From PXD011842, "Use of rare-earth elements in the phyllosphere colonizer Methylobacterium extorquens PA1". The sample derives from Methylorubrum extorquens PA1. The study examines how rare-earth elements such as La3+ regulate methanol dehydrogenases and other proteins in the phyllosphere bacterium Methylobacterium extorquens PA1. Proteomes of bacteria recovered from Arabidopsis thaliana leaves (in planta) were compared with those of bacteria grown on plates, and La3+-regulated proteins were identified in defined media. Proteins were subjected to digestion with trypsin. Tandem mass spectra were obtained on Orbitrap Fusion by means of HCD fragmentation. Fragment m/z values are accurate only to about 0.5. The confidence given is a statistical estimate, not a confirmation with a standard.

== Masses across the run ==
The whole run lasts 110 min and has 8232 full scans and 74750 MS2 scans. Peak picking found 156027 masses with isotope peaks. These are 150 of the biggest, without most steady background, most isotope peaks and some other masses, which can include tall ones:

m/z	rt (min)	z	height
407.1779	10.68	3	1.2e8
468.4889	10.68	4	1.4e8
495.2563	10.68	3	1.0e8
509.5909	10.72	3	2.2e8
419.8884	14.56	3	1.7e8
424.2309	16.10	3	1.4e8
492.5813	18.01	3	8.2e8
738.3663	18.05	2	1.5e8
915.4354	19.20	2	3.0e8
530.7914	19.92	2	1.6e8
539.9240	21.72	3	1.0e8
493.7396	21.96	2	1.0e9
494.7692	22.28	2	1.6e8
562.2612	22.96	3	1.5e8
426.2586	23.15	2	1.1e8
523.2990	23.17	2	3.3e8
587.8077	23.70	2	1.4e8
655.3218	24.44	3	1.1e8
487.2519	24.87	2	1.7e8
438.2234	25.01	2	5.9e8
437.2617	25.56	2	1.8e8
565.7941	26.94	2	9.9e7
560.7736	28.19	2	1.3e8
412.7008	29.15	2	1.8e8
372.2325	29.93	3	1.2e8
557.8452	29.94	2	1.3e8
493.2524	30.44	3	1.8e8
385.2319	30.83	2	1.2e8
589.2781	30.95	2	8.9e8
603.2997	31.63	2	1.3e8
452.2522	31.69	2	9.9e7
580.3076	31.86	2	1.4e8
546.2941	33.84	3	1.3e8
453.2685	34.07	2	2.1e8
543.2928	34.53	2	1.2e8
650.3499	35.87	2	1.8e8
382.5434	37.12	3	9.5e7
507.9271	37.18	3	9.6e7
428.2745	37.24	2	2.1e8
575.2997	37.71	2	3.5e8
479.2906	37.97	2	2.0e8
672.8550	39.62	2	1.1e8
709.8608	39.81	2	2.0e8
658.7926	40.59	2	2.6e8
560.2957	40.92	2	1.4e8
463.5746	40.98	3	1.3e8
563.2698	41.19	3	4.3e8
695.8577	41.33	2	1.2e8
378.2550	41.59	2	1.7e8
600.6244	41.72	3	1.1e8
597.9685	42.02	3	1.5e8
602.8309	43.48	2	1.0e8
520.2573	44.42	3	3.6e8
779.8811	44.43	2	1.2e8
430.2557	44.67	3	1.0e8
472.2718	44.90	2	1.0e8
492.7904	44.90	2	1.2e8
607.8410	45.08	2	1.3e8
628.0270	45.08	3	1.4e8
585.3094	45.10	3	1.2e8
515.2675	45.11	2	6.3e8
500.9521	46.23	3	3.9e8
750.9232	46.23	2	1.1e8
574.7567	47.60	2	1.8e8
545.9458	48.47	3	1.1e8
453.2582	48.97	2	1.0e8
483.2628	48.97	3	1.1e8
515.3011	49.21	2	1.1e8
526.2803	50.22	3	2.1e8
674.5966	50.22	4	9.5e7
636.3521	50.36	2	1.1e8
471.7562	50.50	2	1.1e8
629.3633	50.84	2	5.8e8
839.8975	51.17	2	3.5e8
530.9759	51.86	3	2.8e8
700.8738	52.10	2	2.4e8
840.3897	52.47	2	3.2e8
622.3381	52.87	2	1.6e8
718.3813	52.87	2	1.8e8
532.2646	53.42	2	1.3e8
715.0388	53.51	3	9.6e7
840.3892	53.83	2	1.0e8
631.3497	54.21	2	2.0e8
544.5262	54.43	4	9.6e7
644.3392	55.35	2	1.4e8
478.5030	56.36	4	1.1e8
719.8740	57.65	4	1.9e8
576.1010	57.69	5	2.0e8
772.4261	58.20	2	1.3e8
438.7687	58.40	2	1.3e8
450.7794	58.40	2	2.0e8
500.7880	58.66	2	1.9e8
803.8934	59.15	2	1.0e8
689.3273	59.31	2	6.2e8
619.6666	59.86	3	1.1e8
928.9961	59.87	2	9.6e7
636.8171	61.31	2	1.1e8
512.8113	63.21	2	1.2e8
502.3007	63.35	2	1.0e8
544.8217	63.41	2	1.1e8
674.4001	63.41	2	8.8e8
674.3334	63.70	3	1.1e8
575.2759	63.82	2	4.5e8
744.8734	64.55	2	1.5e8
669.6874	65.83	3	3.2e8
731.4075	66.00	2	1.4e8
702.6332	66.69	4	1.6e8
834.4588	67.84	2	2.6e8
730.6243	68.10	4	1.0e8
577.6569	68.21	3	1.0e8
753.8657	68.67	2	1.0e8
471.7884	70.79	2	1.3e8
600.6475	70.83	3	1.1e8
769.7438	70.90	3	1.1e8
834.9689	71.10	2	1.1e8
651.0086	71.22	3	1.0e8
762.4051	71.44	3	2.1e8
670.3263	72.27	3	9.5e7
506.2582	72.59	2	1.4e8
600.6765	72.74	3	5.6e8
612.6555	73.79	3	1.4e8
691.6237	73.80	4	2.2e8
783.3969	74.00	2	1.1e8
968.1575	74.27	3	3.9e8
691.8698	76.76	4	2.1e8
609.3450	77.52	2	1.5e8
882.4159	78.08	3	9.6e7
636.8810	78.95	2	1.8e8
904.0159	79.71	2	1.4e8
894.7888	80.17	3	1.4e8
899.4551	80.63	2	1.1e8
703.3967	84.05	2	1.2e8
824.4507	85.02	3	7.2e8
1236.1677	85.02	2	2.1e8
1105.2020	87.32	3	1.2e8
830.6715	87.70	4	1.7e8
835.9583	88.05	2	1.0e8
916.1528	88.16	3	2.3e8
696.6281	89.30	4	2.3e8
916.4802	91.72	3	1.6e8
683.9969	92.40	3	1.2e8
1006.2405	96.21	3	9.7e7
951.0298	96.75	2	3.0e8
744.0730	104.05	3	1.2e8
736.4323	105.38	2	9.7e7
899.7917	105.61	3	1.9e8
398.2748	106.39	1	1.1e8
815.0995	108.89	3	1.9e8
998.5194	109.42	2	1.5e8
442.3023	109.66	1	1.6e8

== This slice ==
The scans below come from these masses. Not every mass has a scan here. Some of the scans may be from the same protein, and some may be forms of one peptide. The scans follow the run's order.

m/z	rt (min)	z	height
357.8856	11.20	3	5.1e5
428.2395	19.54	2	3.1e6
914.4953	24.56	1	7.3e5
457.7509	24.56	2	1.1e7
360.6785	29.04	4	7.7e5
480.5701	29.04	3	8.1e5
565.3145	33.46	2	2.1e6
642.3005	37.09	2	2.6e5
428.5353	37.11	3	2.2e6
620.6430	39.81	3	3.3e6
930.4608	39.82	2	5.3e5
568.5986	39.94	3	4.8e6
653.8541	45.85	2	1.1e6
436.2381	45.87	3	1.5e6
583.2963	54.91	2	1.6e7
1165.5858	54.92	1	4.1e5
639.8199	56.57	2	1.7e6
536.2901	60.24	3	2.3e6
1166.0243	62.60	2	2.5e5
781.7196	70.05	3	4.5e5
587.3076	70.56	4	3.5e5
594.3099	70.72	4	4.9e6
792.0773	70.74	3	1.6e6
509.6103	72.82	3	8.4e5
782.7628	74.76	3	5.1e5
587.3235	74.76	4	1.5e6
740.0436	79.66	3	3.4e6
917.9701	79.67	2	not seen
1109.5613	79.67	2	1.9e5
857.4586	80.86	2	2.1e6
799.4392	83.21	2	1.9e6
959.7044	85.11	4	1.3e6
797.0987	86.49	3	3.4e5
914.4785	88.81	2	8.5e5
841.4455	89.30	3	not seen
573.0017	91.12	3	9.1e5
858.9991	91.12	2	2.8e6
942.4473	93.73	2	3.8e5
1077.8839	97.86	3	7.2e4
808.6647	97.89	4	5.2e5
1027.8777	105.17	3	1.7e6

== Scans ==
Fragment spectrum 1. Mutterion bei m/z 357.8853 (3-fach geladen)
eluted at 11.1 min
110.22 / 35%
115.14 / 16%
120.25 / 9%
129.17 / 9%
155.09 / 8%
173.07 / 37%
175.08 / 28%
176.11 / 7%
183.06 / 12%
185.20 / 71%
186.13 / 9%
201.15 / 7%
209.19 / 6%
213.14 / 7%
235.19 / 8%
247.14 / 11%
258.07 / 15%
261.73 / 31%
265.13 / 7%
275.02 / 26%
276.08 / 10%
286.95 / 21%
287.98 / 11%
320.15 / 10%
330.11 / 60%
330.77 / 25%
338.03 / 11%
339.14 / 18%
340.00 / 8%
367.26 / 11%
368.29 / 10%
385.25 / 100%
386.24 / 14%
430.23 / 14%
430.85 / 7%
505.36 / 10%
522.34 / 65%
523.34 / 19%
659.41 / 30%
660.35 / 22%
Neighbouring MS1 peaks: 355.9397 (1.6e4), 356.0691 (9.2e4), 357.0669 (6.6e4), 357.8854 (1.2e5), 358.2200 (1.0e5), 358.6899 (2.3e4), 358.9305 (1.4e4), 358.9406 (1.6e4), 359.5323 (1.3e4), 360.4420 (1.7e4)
Top hit: LVTVHHPIR (almost certain, 99%)
From: Multifunctional fusion protein (ureB, A0A1S1P7X3, Methylorubrum extorquens)
Fragment matches: 110.22 = immonium H | 175.08 = y1 | 185.20 = a2 | 213.14 = b2 | 261.73 = y4²⁺ | 330.11 = y5²⁺ | 367.26 = y3-H2O | 385.25 = y3 | 386.24 = y3+i | 430.23 = y7²⁺ | 522.34 = y4 | 523.34 = y4+i | 659.41 = y5

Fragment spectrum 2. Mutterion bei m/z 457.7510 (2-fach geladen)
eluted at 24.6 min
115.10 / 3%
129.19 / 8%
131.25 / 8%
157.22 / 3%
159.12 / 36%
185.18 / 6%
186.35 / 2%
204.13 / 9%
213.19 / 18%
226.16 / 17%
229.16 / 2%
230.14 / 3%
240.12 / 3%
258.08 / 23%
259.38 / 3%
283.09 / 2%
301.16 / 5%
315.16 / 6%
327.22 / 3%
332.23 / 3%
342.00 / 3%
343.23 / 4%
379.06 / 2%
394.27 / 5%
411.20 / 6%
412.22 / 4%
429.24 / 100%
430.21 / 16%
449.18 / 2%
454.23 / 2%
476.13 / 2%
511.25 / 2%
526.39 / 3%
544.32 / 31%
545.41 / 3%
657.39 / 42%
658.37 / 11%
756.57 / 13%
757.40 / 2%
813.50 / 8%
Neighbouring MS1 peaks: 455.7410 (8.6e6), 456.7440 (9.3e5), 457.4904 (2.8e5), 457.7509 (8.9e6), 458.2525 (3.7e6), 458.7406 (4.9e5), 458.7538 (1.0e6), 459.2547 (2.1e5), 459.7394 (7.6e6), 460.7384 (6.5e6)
Top hit: TGVLDPQGK (almost certain, 99%)
From: Phosphoribosylformylglycinamidine synthase subunit PurS (purS, B7KY33, Methylorubrum extorquens)
Fragment matches: 129.19 = y1-H2O | 131.25 = a2 | 159.12 = b2 | 204.13 = y2 | 230.14 = a3 | 240.12 = b3-H2O | 258.08 = b3 | 315.16 = y3-NH3 | 332.23 = y3 | 343.23 = a4 | 429.24 = y4 | 430.21 = y4+i | 526.39 = y5-H2O | 544.32 = y5 | 545.41 = y5+i | 657.39 = y6 | 658.37 = y6+i | 756.57 = y7 | 757.40 = y7+i | 813.50 = y8

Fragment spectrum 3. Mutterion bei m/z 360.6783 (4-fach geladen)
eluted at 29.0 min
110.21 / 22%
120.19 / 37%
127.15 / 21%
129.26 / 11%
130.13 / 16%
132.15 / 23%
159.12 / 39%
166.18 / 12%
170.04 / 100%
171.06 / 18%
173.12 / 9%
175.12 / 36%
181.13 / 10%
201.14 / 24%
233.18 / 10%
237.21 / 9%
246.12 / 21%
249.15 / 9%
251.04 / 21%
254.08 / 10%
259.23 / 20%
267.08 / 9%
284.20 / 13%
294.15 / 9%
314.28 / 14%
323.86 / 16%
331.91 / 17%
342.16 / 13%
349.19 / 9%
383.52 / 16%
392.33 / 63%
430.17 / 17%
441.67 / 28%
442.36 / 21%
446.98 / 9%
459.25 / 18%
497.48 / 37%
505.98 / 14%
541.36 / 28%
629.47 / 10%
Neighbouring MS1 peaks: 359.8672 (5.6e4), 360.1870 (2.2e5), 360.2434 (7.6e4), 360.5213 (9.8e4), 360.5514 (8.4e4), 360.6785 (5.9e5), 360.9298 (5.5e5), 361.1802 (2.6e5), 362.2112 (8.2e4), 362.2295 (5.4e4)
Top hit: WGDAQVHEWRR (almost certain, 99%)
From: 2,3-bisphosphoglycerate-dependent phosphoglycerate mutase (gpmA, A9W5P5, Methylorubrum extorquens)
Fragment matches: 110.21 = immonium H | 159.12 = immonium W | 175.12 = y1 | 323.86 = y4²⁺ | 392.33 = y5²⁺ | 430.17 = b4 | 441.67 = y6²⁺ | 505.98 = y7²⁺ | 541.36 = y8²⁺

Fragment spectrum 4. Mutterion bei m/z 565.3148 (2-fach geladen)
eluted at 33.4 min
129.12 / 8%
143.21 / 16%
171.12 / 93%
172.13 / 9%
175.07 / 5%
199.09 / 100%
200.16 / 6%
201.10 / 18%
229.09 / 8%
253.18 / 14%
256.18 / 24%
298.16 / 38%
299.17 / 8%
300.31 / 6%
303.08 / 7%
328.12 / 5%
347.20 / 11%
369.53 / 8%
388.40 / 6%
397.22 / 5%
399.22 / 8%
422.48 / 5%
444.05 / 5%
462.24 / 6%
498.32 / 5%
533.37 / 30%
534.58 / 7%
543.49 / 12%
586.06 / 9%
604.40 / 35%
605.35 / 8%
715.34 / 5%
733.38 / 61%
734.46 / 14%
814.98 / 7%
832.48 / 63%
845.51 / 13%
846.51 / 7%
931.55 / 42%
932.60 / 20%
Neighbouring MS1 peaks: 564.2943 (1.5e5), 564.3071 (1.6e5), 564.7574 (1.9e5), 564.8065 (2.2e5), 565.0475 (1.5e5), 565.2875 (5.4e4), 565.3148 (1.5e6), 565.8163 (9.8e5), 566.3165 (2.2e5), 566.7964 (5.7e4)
Top hit: VVVVEAADTAR (almost certain, 99%)
From: ABC transporter, ATPase putative sulfate/thiosulfate transporter (cysA, A0A1P8QKU1, Methylorubrum extorquens)
Fragment matches: 171.12 = a2 | 175.07 = y1 | 199.09 = b2 | 229.09 = y2-NH3 | 298.16 = b3 | 347.20 = y3 | 369.53 = a4 | 397.22 = b4 | 462.24 = y4 | 498.32 = a5 | 533.37 = y5 | 604.40 = y6 | 605.35 = y6+i | 715.34 = y7-H2O | 733.38 = y7 | 734.46 = y7+i | 832.48 = y8 | 931.55 = y9 | 932.60 = y9+i

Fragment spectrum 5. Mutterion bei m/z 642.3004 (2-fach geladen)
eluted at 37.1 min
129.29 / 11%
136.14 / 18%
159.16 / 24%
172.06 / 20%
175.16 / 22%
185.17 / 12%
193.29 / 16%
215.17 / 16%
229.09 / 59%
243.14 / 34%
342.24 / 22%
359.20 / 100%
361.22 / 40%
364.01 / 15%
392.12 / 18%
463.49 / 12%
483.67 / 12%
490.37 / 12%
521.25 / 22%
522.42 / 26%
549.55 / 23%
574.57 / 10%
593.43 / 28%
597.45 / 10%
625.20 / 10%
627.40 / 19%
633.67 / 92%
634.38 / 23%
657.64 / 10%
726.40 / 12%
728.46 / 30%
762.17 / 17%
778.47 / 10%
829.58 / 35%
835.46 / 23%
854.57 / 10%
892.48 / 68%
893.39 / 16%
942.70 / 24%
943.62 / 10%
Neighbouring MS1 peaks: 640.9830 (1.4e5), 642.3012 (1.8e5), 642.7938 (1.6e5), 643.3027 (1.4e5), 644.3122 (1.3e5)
Compared with scan 3, the neutral mass is about 156.10 Da lighter. Recurring here: scan 3's y1. Shifted by that mass, divided by the ion's charge: that scan's y6²⁺ to 364.01 (y5²⁺ here), y8²⁺ to 463.49 (y7²⁺ here).
Top hit: WGDAQVHEWR (almost certain, 99%)
From: 2,3-bisphosphoglycerate-dependent phosphoglycerate mutase (gpmA, A9W5P5, Methylorubrum extorquens)
Fragment matches: 175.16 = y1 | 359.20 = b3 | 361.22 = y2 | 364.01 = y5²⁺ | 463.49 = y7²⁺ | 490.37 = y3 | 549.55 = y9²⁺ | 627.40 = y4 | 633.67 = prec-H2O²⁺ | 726.40 = y5 | 854.57 = y6

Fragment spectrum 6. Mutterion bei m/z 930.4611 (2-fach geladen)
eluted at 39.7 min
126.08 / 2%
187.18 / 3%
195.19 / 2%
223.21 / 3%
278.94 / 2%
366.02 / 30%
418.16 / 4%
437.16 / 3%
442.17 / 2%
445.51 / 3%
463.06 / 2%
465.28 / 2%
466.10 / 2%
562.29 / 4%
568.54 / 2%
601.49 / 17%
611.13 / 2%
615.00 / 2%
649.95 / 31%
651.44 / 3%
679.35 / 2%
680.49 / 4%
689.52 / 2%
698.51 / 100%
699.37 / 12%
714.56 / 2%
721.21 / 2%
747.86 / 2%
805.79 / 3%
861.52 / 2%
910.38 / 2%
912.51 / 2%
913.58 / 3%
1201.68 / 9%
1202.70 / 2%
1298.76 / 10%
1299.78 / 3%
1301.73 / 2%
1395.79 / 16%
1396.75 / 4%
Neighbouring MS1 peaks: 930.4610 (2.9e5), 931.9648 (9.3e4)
Top hit: SYDVPPPGGESLKDTAAR (highly likely, 90%)
From: 2,3-bisphosphoglycerate-dependent phosphoglycerate mutase (gpmA, A9W5P5, Methylorubrum extorquens)
Fragment matches: 223.21 = a2 | 366.02 = b3 | 418.16 = y4 | 437.16 = a4 | 465.28 = b4 | 562.29 = b5 | 601.49 = y12²⁺ | 649.95 = y13²⁺ | 698.51 = y14²⁺ | 861.52 = y8 | 1201.68 = y12 | 1202.70 = y12+i | 1298.76 = y13 | 1395.79 = y14 | 1396.75 = y14+i

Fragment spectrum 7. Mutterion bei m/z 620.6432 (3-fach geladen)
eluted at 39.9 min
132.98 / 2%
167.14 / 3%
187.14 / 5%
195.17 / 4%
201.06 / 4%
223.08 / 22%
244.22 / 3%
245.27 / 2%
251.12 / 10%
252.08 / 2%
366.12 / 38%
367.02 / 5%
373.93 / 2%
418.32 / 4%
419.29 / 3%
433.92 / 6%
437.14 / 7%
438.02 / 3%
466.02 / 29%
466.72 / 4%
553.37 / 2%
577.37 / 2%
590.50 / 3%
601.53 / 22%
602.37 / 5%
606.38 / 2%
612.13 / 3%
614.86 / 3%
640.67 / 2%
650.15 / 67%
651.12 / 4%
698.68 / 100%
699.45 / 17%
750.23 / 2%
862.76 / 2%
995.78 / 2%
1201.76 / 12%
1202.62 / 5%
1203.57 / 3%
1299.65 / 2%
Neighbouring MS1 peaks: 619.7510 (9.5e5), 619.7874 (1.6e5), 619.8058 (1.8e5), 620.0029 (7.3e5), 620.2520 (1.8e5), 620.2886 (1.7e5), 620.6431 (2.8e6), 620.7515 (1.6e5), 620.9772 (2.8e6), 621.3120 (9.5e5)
The same neutral mass as scan 6, in a different charge state and at about the same time. The peaks in common include scan 6's b3, y4, y12, y12²⁺, y13²⁺ and y14²⁺.
Top hit: SYDVPPPGGESLKDTAAR (highly likely, 90%)
From: 2,3-bisphosphoglycerate-dependent phosphoglycerate mutase (gpmA, A9W5P5, Methylorubrum extorquens)
Fragment matches: 223.08 = a2 | 251.12 = b2 | 366.12 = b3 | 367.02 = b3+i | 418.32 = y4 | 466.02 = y14³⁺ | 601.53 = y12²⁺ | 614.86 = prec-H2O³⁺ | 650.15 = y13²⁺ | 698.68 = y14²⁺ | 1201.76 = y12 | 1202.62 = y12+i

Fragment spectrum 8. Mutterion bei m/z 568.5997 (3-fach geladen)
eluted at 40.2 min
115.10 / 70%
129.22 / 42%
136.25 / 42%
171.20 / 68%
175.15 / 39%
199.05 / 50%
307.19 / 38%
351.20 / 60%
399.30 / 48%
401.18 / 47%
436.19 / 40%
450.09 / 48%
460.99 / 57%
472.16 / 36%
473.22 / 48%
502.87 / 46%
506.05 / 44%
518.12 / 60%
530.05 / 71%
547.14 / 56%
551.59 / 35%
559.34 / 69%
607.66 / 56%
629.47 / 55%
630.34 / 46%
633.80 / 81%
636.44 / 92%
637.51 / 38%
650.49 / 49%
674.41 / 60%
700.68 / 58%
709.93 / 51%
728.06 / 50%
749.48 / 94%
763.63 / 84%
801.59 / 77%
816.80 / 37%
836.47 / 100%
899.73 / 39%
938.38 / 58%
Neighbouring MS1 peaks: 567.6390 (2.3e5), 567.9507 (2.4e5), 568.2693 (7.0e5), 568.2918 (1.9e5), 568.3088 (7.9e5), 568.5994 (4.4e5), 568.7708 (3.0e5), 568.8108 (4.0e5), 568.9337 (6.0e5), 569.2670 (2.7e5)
Top hit: none found

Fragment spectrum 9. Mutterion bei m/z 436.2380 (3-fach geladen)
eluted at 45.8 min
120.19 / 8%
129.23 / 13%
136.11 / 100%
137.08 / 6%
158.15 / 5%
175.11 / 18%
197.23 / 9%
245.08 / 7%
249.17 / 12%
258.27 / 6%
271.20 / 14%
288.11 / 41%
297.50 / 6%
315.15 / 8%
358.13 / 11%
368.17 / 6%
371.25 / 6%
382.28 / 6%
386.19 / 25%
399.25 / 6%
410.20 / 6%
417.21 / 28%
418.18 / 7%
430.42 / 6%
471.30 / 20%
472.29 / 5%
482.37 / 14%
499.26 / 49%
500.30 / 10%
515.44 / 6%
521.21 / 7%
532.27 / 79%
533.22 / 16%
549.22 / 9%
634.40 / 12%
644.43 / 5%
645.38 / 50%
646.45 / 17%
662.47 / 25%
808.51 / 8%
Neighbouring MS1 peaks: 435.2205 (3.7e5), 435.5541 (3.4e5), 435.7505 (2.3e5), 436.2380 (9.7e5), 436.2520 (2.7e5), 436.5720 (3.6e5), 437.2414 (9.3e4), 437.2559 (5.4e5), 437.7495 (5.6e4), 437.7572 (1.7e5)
Top hit: KADAIYLDEIR (almost certain, 99%)
From: GMP synthase [glutamine-hydrolyzing] (guaA, A0A1S1P2W7, Methylorubrum extorquens)
Fragment matches: 136.11 = immonium Y | 175.11 = y1 | 271.20 = y2-NH3 | 288.11 = y2 | 315.15 = b3 | 368.17 = b4-H2O | 386.19 = b4 | 399.25 = y3-H2O | 417.21 = y3 | 418.18 = y3+i | 430.42 = prec-H2O³⁺ | 499.26 = b5 | 500.30 = b5+i | 532.27 = y4 | 533.22 = y4+i | 645.38 = y5 | 646.45 = y5+i | 662.47 = b6 | 808.51 = y6

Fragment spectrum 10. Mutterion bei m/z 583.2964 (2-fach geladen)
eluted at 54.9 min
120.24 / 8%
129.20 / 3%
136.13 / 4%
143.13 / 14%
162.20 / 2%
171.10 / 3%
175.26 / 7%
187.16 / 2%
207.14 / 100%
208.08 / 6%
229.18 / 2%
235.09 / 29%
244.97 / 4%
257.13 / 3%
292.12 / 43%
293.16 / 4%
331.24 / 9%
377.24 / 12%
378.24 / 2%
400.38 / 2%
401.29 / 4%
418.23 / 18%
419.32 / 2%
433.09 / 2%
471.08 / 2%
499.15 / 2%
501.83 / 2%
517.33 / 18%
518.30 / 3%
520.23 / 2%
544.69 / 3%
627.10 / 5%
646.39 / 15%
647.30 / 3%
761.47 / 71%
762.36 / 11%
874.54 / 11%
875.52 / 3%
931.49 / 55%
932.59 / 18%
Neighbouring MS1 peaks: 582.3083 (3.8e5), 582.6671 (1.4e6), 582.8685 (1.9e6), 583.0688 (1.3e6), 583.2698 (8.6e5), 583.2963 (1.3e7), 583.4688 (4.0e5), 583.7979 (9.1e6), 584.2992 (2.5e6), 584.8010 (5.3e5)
Top hit: SFGIDEVSGVR (almost certain, 99%)
From: Phosphoribosylformylglycinamidine synthase subunit PurS (purS, B7KY33, Methylorubrum extorquens)
Fragment matches: 120.24 = immonium F | 175.26 = y1 | 207.14 = a2 | 235.09 = b2 | 257.13 = y2-NH3 | 292.12 = b3 | 331.24 = y3 | 377.24 = a4 | 401.29 = y4-NH3 | 418.23 = y4 | 419.32 = y4+i | 517.33 = y5 | 518.30 = y5+i | 520.23 = b5 | 646.39 = y6 | 647.30 = y6+i | 761.47 = y7 | 762.36 = y7+i | 874.54 = y8 | 875.52 = y8+i | 931.49 = y9 | 932.59 = y9+i

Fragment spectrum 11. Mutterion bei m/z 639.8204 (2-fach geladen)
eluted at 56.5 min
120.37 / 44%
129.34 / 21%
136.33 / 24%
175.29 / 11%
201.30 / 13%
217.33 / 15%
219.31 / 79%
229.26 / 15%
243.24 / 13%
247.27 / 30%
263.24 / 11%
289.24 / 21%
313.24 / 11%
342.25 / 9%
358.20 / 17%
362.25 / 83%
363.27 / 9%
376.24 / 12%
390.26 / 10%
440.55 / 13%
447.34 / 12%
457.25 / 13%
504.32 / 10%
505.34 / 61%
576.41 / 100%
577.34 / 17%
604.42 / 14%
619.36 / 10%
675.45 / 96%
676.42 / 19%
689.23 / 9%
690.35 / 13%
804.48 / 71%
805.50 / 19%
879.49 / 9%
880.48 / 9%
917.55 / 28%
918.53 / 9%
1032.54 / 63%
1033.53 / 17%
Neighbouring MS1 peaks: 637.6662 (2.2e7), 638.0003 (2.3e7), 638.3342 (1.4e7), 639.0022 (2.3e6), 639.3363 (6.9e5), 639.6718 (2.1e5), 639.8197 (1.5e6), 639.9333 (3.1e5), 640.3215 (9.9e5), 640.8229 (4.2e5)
Top hit: VFDLEVASENR (almost certain, 99%)
From: Phosphoribosylformylglycinamidine synthase subunit PurS (purS, B7KY33, Methylorubrum extorquens)
Fragment matches: 175.29 = y1 | 219.31 = a2 | 229.26 = b2-H2O | 247.27 = b2 | 289.24 = y2 | 362.25 = b3 | 363.27 = b3+i | 447.34 = a4 | 457.25 = b4-H2O | 505.34 = y4 | 576.41 = y5 | 577.34 = y5+i | 604.42 = b5 | 675.45 = y6 | 676.42 = y6+i | 804.48 = y7 | 805.50 = y7+i | 917.55 = y8 | 918.53 = y8+i | 1032.54 = y9 | 1033.53 = y9+i

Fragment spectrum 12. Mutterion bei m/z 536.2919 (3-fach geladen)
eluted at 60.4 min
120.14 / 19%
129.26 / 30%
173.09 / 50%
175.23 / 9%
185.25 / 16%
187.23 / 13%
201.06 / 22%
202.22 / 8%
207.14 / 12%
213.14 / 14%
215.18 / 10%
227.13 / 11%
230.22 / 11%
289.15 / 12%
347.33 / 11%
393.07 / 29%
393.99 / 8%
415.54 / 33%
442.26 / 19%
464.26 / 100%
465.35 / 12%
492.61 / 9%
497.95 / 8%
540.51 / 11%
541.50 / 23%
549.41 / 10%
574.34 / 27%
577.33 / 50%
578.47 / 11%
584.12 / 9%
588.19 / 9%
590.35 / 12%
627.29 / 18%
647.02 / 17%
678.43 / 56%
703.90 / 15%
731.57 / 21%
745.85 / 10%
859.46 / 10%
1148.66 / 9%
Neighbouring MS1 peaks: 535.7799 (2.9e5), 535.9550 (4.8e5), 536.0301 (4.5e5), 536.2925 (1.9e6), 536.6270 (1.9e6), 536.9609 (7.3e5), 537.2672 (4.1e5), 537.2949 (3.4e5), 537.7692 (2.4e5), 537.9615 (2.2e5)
Top hit: VTKLPDGFATIAMSR (almost certain, 99%)
From: GMP synthase [glutamine-hydrolyzing] (guaA, A0A1S1P2W7, Methylorubrum extorquens)
Fragment matches: 120.14 = immonium F | 173.09 = a2 | 175.23 = y1 | 201.06 = b2 | 289.15 = y5²⁺ | 347.33 = b7-H2O²⁺ | 393.07 = y3 | 393.99 = y3+i | 442.26 = b4 | 464.26 = y4 | 574.34 = y11-H2O²⁺ | 577.33 = y5 | 578.47 = y5+i | 678.43 = y6 | 703.90 = y13²⁺ | 745.85 = y14-NH3²⁺ or y14-H2O²⁺

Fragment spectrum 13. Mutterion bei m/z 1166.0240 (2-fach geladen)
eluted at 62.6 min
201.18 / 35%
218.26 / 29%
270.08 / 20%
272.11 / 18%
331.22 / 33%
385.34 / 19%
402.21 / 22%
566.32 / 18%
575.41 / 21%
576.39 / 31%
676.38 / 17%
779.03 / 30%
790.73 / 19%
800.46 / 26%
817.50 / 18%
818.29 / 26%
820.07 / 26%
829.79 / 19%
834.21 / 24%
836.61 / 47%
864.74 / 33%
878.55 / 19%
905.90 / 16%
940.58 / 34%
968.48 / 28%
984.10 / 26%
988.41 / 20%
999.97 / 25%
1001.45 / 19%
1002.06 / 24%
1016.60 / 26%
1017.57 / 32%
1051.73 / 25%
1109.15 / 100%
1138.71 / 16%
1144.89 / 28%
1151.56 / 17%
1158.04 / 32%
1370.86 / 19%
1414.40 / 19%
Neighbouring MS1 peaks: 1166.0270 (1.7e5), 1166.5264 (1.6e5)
Top hit: DIAGC(cam)SGDWTMGTYREEAIAK (highly likely, 90%)
From: GMP synthase [glutamine-hydrolyzing] (guaA, A0A1S1P2W7, Methylorubrum extorquens)
Fragment matches: 201.18 = a2 | 218.26 = y2 | 272.11 = a3 | 331.22 = y3 | 385.34 = y4-NH3 | 402.21 = y4 | 676.38 = y12-H2O²⁺ | 864.74 = y15²⁺ | 988.41 = y17²⁺ | 1016.60 = y18²⁺

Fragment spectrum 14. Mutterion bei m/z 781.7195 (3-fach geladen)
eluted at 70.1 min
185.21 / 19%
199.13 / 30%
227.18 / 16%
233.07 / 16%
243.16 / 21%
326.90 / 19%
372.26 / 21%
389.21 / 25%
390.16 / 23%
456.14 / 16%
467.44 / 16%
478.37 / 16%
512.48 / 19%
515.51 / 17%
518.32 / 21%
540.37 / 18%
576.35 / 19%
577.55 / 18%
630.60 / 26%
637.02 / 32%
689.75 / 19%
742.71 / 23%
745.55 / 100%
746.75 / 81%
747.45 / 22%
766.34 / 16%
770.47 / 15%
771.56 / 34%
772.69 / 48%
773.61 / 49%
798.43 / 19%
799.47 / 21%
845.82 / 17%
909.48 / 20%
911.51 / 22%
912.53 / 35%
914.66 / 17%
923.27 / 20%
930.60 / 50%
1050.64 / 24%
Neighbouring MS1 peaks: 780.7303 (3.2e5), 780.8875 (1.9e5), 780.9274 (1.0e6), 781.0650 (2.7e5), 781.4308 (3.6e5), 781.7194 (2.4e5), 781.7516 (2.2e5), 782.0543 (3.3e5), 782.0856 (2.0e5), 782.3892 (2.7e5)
Top hit: AQHTC(cam)SLILEEMGQGGLETIR (highly likely, 90%)
From: 2,3-bisphosphoglycerate-dependent phosphoglycerate mutase (gpmA, A9W5P5, Methylorubrum extorquens)
Fragment matches: 372.26 = y3-NH3 | 389.21 = y3 | 518.32 = y4 | 745.55 = y7 | 770.47 = a7 | 773.61 = y14²⁺ | 798.43 = b7 | 911.51 = b8 | 912.53 = y9-H2O | 930.60 = y9

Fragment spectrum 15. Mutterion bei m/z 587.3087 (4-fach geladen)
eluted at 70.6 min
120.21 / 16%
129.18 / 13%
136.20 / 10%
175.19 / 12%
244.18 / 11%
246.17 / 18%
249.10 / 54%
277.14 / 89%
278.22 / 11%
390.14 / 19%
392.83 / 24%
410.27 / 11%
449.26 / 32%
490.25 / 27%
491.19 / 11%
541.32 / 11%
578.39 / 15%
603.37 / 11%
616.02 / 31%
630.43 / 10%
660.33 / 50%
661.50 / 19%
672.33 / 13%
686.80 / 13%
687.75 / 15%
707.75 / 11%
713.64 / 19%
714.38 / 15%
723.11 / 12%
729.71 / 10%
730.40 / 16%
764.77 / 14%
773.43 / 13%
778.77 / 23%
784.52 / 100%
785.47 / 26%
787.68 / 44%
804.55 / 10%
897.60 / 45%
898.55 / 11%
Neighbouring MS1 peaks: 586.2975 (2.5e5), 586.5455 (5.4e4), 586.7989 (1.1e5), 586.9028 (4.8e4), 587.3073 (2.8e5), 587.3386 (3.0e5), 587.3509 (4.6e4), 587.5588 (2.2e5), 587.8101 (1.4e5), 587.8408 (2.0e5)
Top hit: KLFTGWRDPELTELGIDEAR (almost certain, 99%)
From: 2,3-bisphosphoglycerate-dependent phosphoglycerate mutase (gpmA, A9W5P5, Methylorubrum extorquens)
Fragment matches: 120.21 = immonium F | 175.19 = y1 | 246.17 = y2 | 490.25 = y4 | 491.19 = y4+i | 603.37 = y5 | 616.02 = b10²⁺ | 660.33 = y6 | 661.50 = y6+i | 672.33 = b11²⁺ or y12²⁺ | 723.11 = b12²⁺ | 729.71 = y13²⁺ | 773.43 = y7 | 787.68 = b13²⁺

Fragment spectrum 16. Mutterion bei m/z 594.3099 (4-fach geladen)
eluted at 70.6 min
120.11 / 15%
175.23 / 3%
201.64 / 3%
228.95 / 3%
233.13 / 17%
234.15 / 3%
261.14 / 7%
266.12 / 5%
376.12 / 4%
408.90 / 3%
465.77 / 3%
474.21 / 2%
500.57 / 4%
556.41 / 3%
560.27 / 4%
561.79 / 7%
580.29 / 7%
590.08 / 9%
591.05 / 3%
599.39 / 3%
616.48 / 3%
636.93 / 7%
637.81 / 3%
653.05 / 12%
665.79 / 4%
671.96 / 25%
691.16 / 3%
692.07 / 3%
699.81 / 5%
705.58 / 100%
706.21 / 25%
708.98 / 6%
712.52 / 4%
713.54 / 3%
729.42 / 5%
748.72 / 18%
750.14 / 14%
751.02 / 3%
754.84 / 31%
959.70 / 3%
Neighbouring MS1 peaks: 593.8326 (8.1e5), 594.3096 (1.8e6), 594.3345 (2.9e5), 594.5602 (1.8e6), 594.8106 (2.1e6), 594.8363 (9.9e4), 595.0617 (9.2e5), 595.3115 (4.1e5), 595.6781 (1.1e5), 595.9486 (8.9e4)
Top hit: LFTGWRDPELTELGIDEARR (almost certain, 99%)
From: 2,3-bisphosphoglycerate-dependent phosphoglycerate mutase (gpmA, A9W5P5, Methylorubrum extorquens)
Fragment matches: 120.11 = immonium F | 175.23 = y1 | 201.64 = y3²⁺ | 233.13 = a2 | 261.14 = b2 | 266.12 = y4²⁺ | 408.90 = y7²⁺ | 580.29 = y10²⁺ | 590.08 = prec-H2O⁴⁺ | 636.93 = y11²⁺ | 653.05 = y16³⁺ | 671.96 = y17³⁺ | 705.58 = y18³⁺ | 748.72 = y19-H2O³⁺ or y19-NH3³⁺ | 750.14 = y13²⁺ | 754.84 = y19³⁺

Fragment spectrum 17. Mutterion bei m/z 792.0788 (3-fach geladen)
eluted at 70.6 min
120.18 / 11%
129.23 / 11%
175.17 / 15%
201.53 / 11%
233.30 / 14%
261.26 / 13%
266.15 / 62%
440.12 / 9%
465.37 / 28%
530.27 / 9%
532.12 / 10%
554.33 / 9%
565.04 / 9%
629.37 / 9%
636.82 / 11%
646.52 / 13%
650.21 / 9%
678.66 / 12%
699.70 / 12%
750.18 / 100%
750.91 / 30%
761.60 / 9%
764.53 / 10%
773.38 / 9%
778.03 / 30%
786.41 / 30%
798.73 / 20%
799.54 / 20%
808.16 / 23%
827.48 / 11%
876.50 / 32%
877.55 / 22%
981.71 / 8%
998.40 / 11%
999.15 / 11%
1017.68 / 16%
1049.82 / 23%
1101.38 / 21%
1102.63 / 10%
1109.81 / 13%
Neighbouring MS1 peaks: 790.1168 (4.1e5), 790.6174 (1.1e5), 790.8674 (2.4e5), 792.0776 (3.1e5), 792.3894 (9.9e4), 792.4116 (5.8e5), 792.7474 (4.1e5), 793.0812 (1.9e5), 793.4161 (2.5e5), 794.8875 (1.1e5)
Same neutral mass as scan 16, at another charge and at about the same time. Recurring here: scan 16's b2, y1, y4²⁺, y11²⁺ and y13²⁺.
Top hit: LFTGWRDPELTELGIDEARR (almost certain, 99%)
From: 2,3-bisphosphoglycerate-dependent phosphoglycerate mutase (gpmA, A9W5P5, Methylorubrum extorquens)
Fragment matches: 120.18 = immonium F | 175.17 = y1 | 233.30 = a2 | 261.26 = b2 | 266.15 = y4²⁺ | 465.37 = y8²⁺ | 629.37 = y5-NH3 | 636.82 = y11²⁺ | 646.52 = y5 | 750.18 = y13²⁺ | 761.60 = b6 | 786.41 = prec-H2O³⁺ | 876.50 = b7 | 877.55 = b7+i

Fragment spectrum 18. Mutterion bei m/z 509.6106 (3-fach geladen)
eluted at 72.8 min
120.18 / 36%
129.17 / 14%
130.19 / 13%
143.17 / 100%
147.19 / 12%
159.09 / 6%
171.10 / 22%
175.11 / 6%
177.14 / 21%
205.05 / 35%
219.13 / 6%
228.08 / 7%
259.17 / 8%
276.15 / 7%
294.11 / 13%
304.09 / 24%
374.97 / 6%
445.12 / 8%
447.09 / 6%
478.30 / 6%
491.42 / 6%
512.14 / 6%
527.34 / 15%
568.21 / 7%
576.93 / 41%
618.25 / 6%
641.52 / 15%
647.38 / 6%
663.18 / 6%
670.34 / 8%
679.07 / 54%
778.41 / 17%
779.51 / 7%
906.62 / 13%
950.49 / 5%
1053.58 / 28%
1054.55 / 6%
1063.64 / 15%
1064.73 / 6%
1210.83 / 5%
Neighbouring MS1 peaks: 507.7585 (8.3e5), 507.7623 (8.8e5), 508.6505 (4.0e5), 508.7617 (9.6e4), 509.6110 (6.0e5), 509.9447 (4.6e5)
Top hit: AVGFVFQHYALFK (almost certain, 99%)
From: ABC transporter, ATPase putative sulfate/thiosulfate transporter (cysA, A0A1P8QKU1, Methylorubrum extorquens)
Fragment matches: 120.18 = immonium F | 129.17 = y1-H2O | 143.17 = a2 | 147.19 = y1 | 171.10 = b2 | 228.08 = b3 | 276.15 = y2-H2O | 294.11 = y2 | 478.30 = y4 | 527.34 = y8²⁺ | 576.93 = y9²⁺ | 641.52 = y5 | 679.07 = y11²⁺ | 778.41 = y6 | 779.51 = y6+i | 906.62 = y7 | 1053.58 = y8 | 1054.55 = y8+i

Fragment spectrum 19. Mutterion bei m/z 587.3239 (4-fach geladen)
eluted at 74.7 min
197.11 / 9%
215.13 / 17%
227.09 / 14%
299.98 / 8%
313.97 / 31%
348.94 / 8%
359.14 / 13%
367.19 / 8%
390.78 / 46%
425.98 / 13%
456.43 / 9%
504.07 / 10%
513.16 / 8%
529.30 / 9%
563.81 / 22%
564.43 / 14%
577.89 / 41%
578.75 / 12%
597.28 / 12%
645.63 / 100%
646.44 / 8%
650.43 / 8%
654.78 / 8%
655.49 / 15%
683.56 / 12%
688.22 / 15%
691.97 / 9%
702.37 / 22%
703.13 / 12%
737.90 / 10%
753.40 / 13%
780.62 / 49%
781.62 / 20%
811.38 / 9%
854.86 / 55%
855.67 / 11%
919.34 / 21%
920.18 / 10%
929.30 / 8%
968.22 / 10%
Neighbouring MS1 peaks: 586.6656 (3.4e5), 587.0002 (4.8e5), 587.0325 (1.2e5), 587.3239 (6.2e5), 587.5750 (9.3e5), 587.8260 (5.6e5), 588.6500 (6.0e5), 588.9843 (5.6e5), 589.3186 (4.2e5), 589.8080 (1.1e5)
Top hit: ELGLPESFVGRHPFPGPGLAIR (almost certain, 99%)
From: GMP synthase [glutamine-hydrolyzing] (guaA, A0A1S1P2W7, Methylorubrum extorquens)
Fragment matches: 215.13 = a2 | 313.97 = y6²⁺ | 359.14 = y3 | 390.78 = y8²⁺ | 513.16 = y10²⁺ | 529.30 = y5 | 645.63 = y18³⁺ | 650.43 = y12-H2O²⁺ | 683.56 = y7 | 688.22 = y13²⁺ | 737.90 = y14²⁺ | 780.62 = y8 | 781.62 = y8+i | 811.38 = y15²⁺ | 854.86 = y16²⁺ | 919.34 = y17²⁺ | 929.30 = b18-H2O²⁺

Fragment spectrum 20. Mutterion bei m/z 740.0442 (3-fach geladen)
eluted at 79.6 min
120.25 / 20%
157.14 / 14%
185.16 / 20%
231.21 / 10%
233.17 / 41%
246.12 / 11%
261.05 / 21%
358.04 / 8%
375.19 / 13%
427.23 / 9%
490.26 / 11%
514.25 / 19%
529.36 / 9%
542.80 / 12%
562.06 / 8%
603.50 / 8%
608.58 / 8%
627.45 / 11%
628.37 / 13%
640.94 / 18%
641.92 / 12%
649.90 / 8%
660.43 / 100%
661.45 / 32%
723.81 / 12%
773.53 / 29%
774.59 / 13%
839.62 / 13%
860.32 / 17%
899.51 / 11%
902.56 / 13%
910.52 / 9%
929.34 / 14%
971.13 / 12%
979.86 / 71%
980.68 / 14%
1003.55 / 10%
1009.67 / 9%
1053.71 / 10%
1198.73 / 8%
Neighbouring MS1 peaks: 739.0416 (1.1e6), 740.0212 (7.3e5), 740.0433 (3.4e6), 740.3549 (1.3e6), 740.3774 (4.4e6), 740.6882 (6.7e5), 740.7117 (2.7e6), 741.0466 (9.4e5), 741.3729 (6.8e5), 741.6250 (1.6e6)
Relative to scan 15, this peptide measures about 128.09 Da lighter. The peaks in common include scan 15's y2, y4, y5, y6 and y7. Moved by the same mass, divided by the ion's charge: that scan's b13²⁺ to 723.81 (b12²⁺ here).
Top hit: LFTGWRDPELTELGIDEAR (almost certain, 99%)
From: 2,3-bisphosphoglycerate-dependent phosphoglycerate mutase (gpmA, A9W5P5, Methylorubrum extorquens)
Fragment matches: 120.25 = immonium F | 157.14 = y1-H2O | 233.17 = a2 | 246.12 = y2 | 261.05 = b2 | 358.04 = y3-NH3 | 375.19 = y3 | 490.26 = y4 | 542.80 = b9-H2O²⁺ | 603.50 = y5 | 608.58 = b10²⁺ | 649.90 = b11-H2O²⁺ | 660.43 = y6 | 661.45 = y6+i | 723.81 = b12²⁺ | 773.53 = y7 | 774.59 = y7+i | 902.56 = y8 | 929.34 = y16²⁺ | 979.86 = y17²⁺ | 1003.55 = y9 | 1198.73 = b10-NH3

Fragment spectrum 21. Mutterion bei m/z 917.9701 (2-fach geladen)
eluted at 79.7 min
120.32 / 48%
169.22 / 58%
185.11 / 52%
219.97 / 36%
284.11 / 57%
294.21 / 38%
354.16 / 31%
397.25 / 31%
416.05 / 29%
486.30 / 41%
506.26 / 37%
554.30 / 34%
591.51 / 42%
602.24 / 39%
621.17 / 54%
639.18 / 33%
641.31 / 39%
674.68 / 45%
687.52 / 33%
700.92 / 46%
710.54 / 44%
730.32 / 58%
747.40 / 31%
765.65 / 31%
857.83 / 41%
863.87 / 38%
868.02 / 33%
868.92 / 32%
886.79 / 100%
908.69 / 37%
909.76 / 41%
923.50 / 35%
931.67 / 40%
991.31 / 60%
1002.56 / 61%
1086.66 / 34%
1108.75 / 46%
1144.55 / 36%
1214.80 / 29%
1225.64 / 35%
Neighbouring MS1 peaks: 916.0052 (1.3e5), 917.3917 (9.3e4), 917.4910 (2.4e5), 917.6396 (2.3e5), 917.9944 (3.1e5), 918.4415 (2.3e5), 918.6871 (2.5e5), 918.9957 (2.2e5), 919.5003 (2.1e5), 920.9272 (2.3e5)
Top hit: TFETAAVLHDFTLDVR (about even, 60%)
From: ABC transporter, ATPase putative sulfate/thiosulfate transporter (cysA, A0A1P8QKU1, Methylorubrum extorquens), if the peptide is right
Fragment matches: 120.32 = immonium F | 621.17 = b6 | 908.69 = prec-H2O²⁺ | 1002.56 = y8 | 1214.80 = y10

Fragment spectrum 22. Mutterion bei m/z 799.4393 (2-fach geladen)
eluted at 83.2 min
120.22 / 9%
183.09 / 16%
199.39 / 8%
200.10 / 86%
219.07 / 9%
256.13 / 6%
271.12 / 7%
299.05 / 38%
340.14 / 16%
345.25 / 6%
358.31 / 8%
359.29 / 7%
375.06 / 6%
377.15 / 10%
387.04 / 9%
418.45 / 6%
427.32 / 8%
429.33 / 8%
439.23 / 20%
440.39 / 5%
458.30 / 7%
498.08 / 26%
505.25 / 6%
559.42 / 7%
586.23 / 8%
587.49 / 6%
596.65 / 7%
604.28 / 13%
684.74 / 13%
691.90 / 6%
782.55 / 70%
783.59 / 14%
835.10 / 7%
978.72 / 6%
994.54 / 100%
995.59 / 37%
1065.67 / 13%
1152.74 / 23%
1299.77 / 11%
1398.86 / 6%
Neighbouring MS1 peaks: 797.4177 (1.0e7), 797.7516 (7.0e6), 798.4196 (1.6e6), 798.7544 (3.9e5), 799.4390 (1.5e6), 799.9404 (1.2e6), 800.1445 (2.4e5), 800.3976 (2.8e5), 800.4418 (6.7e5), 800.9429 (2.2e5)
Top hit: AQVFSAPDPLNLGLR (almost certain, 99%)
From: 3',5'-cyclic-nucleotide phosphodiesterase (KEC54_22235, A0AAX3WF28, Methylorubrum extorquens)
Fragment matches: 120.22 = immonium F | 183.09 = b2-NH3 | 200.10 = b2 | 299.05 = b3 | 345.25 = y3 | 429.33 = b4-NH3 | 458.30 = y4 | 498.08 = y9²⁺ | 505.25 = a5 | 586.23 = b6-H2O | 587.49 = b6-NH3 | 604.28 = b6 | 782.55 = y7 | 783.59 = y7+i | 994.54 = y9 | 995.59 = y9+i | 1065.67 = y10 | 1152.74 = y11 | 1299.77 = y12 | 1398.86 = y13

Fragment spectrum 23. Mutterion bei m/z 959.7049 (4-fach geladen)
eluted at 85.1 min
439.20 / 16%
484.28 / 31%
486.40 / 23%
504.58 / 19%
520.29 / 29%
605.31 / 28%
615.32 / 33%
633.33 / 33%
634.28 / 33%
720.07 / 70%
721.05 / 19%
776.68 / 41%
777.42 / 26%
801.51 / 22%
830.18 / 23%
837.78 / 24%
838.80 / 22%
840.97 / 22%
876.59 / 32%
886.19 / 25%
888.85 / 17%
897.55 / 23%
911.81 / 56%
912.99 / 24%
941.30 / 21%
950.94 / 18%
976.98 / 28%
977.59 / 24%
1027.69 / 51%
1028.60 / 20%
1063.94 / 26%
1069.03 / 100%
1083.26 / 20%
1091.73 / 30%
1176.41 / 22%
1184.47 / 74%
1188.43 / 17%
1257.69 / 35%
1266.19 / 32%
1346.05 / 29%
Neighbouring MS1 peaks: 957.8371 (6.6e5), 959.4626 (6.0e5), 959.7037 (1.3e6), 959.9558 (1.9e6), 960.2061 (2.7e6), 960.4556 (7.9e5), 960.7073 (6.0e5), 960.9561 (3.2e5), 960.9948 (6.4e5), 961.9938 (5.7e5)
Top hit: IFESGVPVFGIC(cam)YGQQTMAAQLGGEVEGGHHAEFGR (highly likely, 90%)
From: GMP synthase [glutamine-hydrolyzing] (guaA, A0A1S1P2W7, Methylorubrum extorquens)
Fragment matches: 484.28 = y9²⁺ | 605.31 = a6 | 615.32 = b6-H2O | 633.33 = b6 | 720.07 = y14²⁺ | 776.68 = y15²⁺ | 801.51 = a8 | 897.55 = y25³⁺ | 911.81 = y18²⁺ | 976.98 = y19²⁺ | 1027.69 = y20²⁺ | 1091.73 = y21²⁺ | 1184.47 = y23²⁺ | 1346.05 = y25²⁺

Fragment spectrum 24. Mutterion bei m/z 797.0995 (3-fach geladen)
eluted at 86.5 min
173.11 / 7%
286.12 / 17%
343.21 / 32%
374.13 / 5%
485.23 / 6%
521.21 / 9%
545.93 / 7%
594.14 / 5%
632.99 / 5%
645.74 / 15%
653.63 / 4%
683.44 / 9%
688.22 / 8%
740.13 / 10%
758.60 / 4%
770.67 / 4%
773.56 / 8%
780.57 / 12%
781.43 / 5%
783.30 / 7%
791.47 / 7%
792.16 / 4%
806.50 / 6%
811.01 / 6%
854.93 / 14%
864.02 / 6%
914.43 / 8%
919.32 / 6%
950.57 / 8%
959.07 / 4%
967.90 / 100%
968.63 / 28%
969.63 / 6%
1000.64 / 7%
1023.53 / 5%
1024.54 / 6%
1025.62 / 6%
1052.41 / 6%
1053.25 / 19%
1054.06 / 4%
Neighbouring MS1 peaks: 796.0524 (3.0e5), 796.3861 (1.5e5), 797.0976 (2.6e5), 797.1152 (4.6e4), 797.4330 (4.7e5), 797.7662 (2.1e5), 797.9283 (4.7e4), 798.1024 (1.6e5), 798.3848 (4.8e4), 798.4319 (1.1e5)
Against scan 19, this peptide measures about 43.01 Da heavier. The peaks in common include that scan's y7, y8, y13²⁺, y15²⁺, y16²⁺, y17²⁺ and y18³⁺.
Top hit: (carb)-ELGLPESFVGRHPFPGPGLAIR (highly likely, 90%)
From: GMP synthase [glutamine-hydrolyzing] (guaA, A0A1S1P2W7, Methylorubrum extorquens)
Fragment matches: 173.11 = b1 | 286.12 = b2 | 343.21 = b3 | 645.74 = y18³⁺ | 683.44 = y7 | 688.22 = y13²⁺ | 740.13 = y21³⁺ | 780.57 = y8 | 781.43 = y8+i | 811.01 = y15²⁺ | 854.93 = y16²⁺ | 919.32 = y17²⁺ | 950.57 = b18-H2O²⁺ | 967.90 = y18²⁺ | 1024.54 = y10

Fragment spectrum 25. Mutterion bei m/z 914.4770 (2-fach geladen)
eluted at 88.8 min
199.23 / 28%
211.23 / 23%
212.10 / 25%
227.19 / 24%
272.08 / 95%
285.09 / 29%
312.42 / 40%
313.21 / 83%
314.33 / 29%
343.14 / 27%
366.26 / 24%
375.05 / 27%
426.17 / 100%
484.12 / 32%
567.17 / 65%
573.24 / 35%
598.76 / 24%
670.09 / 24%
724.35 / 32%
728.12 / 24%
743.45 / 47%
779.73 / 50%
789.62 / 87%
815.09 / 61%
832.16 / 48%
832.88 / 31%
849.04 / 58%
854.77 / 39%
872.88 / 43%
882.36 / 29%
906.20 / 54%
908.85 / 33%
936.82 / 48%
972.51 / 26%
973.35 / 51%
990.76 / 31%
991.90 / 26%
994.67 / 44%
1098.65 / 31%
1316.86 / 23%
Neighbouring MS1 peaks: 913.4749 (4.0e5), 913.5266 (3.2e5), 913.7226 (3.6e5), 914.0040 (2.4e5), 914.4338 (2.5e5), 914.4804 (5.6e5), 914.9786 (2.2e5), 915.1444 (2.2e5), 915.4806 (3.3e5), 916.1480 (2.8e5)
Top hit: (carb)-GVILSGGPESVTTDLSPR (about even, 40%)
From: GMP synthase [glutamine-hydrolyzing] (guaA, A0A1S1P2W7, Methylorubrum extorquens), if the peptide is right
Fragment matches: 272.08 = y2 | 285.09 = a3 | 313.21 = b3 | 426.17 = b4 | 724.35 = b8 | 789.62 = y7 | 815.09 = y16²⁺

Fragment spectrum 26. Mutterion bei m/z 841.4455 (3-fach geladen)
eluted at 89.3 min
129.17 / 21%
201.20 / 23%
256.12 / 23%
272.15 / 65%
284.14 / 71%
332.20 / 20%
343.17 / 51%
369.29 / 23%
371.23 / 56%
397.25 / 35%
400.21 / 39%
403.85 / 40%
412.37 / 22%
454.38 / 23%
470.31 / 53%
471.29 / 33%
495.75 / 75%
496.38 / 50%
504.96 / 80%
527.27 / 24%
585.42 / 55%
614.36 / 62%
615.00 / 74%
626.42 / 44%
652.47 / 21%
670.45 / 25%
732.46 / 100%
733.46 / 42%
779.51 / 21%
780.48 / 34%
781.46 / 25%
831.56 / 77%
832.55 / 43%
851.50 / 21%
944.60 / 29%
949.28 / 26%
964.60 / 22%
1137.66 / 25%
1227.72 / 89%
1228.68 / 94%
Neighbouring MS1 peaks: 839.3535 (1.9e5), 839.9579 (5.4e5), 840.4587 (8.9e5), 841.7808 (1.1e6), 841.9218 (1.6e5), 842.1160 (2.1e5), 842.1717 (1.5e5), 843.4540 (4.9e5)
Top hit: GVPSADVPGTVTTLPGEIVFNAGAPR (almost certain, 99%)
From: Multifunctional fusion protein (ureB, A0A1S1P7X3, Methylorubrum extorquens)
Fragment matches: 129.17 = a2 | 272.15 = y2 | 343.17 = y3 | 400.21 = y4 | 412.37 = b5 | 454.38 = y5-NH3 | 471.29 = y5 | 527.27 = b6 | 585.42 = y6 | 614.36 = y12²⁺ | 626.42 = b7 | 732.46 = y7 | 733.46 = y7+i | 780.48 = b9 | 831.56 = y8 | 832.55 = y8+i | 944.60 = y9 | 949.28 = y19²⁺ | 1227.72 = y12

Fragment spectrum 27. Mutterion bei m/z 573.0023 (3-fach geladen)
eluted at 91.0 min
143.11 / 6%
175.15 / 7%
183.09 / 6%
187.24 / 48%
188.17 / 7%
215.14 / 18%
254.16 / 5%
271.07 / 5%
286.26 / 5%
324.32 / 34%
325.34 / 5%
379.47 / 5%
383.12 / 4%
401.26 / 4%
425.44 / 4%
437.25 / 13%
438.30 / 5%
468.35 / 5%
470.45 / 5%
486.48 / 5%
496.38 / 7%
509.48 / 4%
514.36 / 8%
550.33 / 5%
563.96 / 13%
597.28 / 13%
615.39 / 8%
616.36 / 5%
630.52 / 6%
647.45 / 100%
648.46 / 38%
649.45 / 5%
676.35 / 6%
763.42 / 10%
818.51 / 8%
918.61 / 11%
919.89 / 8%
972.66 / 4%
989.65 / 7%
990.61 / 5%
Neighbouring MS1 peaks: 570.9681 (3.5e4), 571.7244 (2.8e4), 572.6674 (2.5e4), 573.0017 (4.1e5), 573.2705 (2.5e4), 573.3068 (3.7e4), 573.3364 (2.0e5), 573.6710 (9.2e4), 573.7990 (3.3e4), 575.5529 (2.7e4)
Top hit: TIASLEIATGIPLVYR (almost certain, 99%)
From: 2,3-bisphosphoglycerate-dependent phosphoglycerate mutase (gpmA, A9W5P5, Methylorubrum extorquens)
Fragment matches: 175.15 = y1 | 187.24 = a2 | 215.14 = b2 | 286.26 = b3 | 324.32 = y5²⁺ | 437.25 = y3 | 438.30 = y3+i | 468.35 = b5-H2O | 470.45 = b10-H2O²⁺ | 550.33 = y4 | 597.28 = b6-H2O | 615.39 = b6 | 647.45 = y5 | 648.46 = y5+i | 763.42 = b15-H2O²⁺ or b15-NH3²⁺ | 918.61 = y8 | 989.65 = y9 | 990.61 = y9+i

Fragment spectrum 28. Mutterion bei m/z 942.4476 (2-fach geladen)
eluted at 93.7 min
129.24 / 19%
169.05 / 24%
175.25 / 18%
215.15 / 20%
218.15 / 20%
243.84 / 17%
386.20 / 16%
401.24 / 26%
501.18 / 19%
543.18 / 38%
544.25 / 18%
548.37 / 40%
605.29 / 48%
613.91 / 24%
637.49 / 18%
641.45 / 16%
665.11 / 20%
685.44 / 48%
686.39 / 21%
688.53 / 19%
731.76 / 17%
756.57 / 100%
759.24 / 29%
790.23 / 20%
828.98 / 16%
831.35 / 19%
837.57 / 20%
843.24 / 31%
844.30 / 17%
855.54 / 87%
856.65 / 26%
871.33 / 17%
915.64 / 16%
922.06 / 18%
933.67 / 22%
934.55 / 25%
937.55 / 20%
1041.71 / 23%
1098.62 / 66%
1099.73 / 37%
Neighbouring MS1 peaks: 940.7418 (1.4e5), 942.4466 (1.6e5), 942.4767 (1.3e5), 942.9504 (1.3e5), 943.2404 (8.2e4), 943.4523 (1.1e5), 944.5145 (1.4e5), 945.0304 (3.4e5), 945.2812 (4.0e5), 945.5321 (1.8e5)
Top hit: (pyro)-QMGNEDQGWVAHFLIR (almost certain, 99%)
From: CDP-paratose 2-epimerase (BK022_22400, A0A1S1NW95, Methylorubrum extorquens)
Fragment matches: 175.25 = y1 | 215.15 = a2 | 386.20 = a4 | 401.24 = y3 | 543.18 = b5 | 544.25 = b5+i | 548.37 = y4 | 613.91 = y10²⁺ | 685.44 = y5 | 686.39 = y5+i | 756.57 = y6 | 837.57 = y7-H2O | 843.24 = b8 | 844.30 = b8+i | 855.54 = y7 | 856.65 = y7+i | 933.67 = prec-H2O²⁺ | 1041.71 = y8 | 1098.62 = y9 | 1099.73 = y9+i

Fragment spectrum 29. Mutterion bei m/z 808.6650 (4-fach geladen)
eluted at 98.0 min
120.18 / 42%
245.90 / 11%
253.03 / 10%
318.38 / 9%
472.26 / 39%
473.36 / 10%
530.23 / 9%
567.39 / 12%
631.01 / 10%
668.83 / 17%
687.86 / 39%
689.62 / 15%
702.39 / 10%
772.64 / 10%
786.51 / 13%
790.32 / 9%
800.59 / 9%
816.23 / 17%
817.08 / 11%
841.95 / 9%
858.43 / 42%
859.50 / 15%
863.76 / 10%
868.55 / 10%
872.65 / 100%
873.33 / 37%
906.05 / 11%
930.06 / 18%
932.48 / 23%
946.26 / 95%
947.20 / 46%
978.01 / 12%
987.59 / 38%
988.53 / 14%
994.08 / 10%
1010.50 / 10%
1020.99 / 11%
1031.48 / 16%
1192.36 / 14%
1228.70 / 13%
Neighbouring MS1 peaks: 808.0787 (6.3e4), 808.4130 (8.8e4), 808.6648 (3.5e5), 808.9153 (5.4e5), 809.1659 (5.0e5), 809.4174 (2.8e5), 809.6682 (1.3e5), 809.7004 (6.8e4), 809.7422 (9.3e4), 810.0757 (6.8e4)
Top hit: DHYNIPLVHVQAQDLFIGALEGVDDPEVK (highly likely, 90%)
From: GMP synthase [glutamine-hydrolyzing] (guaA, A0A1S1P2W7, Methylorubrum extorquens)
Fragment matches: 120.18 = immonium F | 253.03 = b2 | 472.26 = y4 | 473.36 = y4+i | 530.23 = b4 | 631.01 = b16³⁺ | 668.83 = b17³⁺ | 687.86 = b18³⁺ | 702.39 = y6 | 816.23 = b14²⁺ | 858.43 = y8 | 859.50 = y8+i | 872.65 = b15²⁺ | 946.26 = b16²⁺ | 987.59 = y9 | 988.53 = y9+i | 1031.48 = b18²⁺ | 1228.70 = y12

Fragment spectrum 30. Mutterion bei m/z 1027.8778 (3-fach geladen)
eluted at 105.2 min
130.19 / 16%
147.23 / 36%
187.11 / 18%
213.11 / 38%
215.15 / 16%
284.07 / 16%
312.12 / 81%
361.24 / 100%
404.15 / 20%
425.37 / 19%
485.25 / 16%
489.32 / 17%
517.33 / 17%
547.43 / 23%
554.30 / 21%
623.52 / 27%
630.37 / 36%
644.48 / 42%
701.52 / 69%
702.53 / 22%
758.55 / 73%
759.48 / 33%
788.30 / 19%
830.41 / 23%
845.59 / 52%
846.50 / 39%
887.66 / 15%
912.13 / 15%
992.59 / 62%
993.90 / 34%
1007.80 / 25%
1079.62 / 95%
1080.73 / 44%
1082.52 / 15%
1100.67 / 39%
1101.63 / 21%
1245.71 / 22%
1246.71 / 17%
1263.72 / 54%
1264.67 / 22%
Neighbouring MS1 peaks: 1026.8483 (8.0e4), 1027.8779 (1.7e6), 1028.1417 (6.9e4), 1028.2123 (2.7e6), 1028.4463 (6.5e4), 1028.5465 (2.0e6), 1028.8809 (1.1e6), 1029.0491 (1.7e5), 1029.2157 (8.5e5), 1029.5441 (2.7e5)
Top hit: IGGAAFLAQGTLYPDVIESVSFSGGPSVTIK (highly likely, 90%)
From: GMP synthase [glutamine-hydrolyzing] (guaA, A0A1S1P2W7, Methylorubrum extorquens)
Fragment matches: 130.19 = y1-NH3 | 147.23 = y1 | 361.24 = y3 | 489.32 = a6 | 517.33 = b6 | 547.43 = y5 | 630.37 = b7 | 644.48 = y6 | 701.52 = y7 or b8 | 758.55 = y8 | 759.48 = y8+i | 788.30 = b16²⁺ | 845.59 = y9 | 992.59 = y10 | 1079.62 = y11 | 1080.73 = y11+i | 1100.67 = b12 | 1101.63 = b12+i | 1245.71 = b13-H2O | 1263.72 = b13 | 1264.67 = b13+i

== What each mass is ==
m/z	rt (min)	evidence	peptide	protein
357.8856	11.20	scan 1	LVTVHHPIR	ureB
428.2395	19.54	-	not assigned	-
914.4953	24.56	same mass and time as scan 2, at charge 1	TGVLDPQGK	purS
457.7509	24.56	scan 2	TGVLDPQGK	purS
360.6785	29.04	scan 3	WGDAQVHEWRR	gpmA
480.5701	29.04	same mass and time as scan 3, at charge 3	WGDAQVHEWRR	gpmA
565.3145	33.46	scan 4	VVVVEAADTAR	cysA
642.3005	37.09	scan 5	WGDAQVHEWR	gpmA
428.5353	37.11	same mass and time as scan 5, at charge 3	WGDAQVHEWR	gpmA
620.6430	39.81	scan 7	SYDVPPPGGESLKDTAAR	gpmA
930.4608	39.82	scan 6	SYDVPPPGGESLKDTAAR	gpmA
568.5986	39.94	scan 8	not assigned	-
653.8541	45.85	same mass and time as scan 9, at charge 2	KADAIYLDEIR	guaA
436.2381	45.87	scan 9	KADAIYLDEIR	guaA
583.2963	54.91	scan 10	SFGIDEVSGVR	purS
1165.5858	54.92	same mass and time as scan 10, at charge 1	SFGIDEVSGVR	purS
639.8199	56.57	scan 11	VFDLEVASENR	purS
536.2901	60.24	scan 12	VTKLPDGFATIAMSR	guaA
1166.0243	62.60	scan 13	DIAGC(cam)SGDWTMGTYREEAIAK	guaA
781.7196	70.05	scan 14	AQHTC(cam)SLILEEMGQGGLETIR	gpmA
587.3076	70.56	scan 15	KLFTGWRDPELTELGIDEAR	gpmA
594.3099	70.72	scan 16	LFTGWRDPELTELGIDEARR	gpmA
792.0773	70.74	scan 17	LFTGWRDPELTELGIDEARR	gpmA
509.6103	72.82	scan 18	AVGFVFQHYALFK	cysA
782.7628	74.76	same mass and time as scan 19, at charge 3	ELGLPESFVGRHPFPGPGLAIR	guaA
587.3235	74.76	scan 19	ELGLPESFVGRHPFPGPGLAIR	guaA
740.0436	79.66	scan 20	LFTGWRDPELTELGIDEAR	gpmA
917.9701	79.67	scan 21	TFETAAVLHDFTLDVR (uncertain)	cysA, if the peptide is right
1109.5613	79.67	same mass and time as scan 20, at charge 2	LFTGWRDPELTELGIDEAR	gpmA
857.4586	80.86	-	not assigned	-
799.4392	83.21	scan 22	AQVFSAPDPLNLGLR	3',5'-cyclic-nucleotide phosphodiesterase (A0AAX3WF28)
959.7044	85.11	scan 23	IFESGVPVFGIC(cam)YGQQTMAAQLGGEVEGGHHAEFGR	guaA
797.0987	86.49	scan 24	(carb)-ELGLPESFVGRHPFPGPGLAIR	guaA
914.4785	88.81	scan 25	(carb)-GVILSGGPESVTTDLSPR (only a guess)	guaA, if the peptide is right
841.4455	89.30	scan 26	GVPSADVPGTVTTLPGEIVFNAGAPR	ureB
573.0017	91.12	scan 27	TIASLEIATGIPLVYR	gpmA
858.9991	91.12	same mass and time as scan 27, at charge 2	TIASLEIATGIPLVYR	gpmA
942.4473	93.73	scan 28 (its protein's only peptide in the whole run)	(pyro)-QMGNEDQGWVAHFLIR	CDP-paratose 2-epimerase (A0A1S1NW95) (rests on one peptide)
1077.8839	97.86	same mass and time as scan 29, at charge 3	DHYNIPLVHVQAQDLFIGALEGVDDPEVK	guaA
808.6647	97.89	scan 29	DHYNIPLVHVQAQDLFIGALEGVDDPEVK	guaA
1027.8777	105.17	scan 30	IGGAAFLAQGTLYPDVIESVSFSGGPSVTIK	guaA

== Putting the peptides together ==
- Scans 1 and 26: 2 peptides of Multifunctional fusion protein (ureB, A0A1S1P7X3, Methylorubrum extorquens). These scans cover residues 92-126 of its 206 residues.
- Scans 2, 10 and 11: 3 peptides of Phosphoribosylformylglycinamidine synthase subunit PurS (purS, B7KY33, Methylorubrum extorquens). These scans cover residues 11-19, 27-37 and 41-51 of its 79 residues.
- Scans 3, 5, 6, 7, 14, 15, 16, 17, 20 and 27: 8 peptides of 2,3-bisphosphoglycerate-dependent phosphoglycerate mutase (gpmA, A9W5P5, Methylorubrum extorquens). These scans cover residues 19-39, 62-82, 106-134 and 176-191 of its 212 residues.
- Scans 4 and 18: 2 peptides of ABC transporter, ATPase putative sulfate/thiosulfate transporter (cysA, A0A1P8QKU1, Methylorubrum extorquens). These scans cover residues 79-91 and 319-329 of its 347 residues. Scan 21 may belong here too.
- Scans 9, 12, 13, 19, 23, 24, 29 and 30: 7 peptides of GMP synthase [glutamine-hydrolyzing] (guaA, A0A1S1P2W7, Methylorubrum extorquens). These scans cover residues 76-111, 143-157, 196-216, 275-303, 322-352, 386-407 and 422-432 of its 521 residues. Scan 25 may belong here too.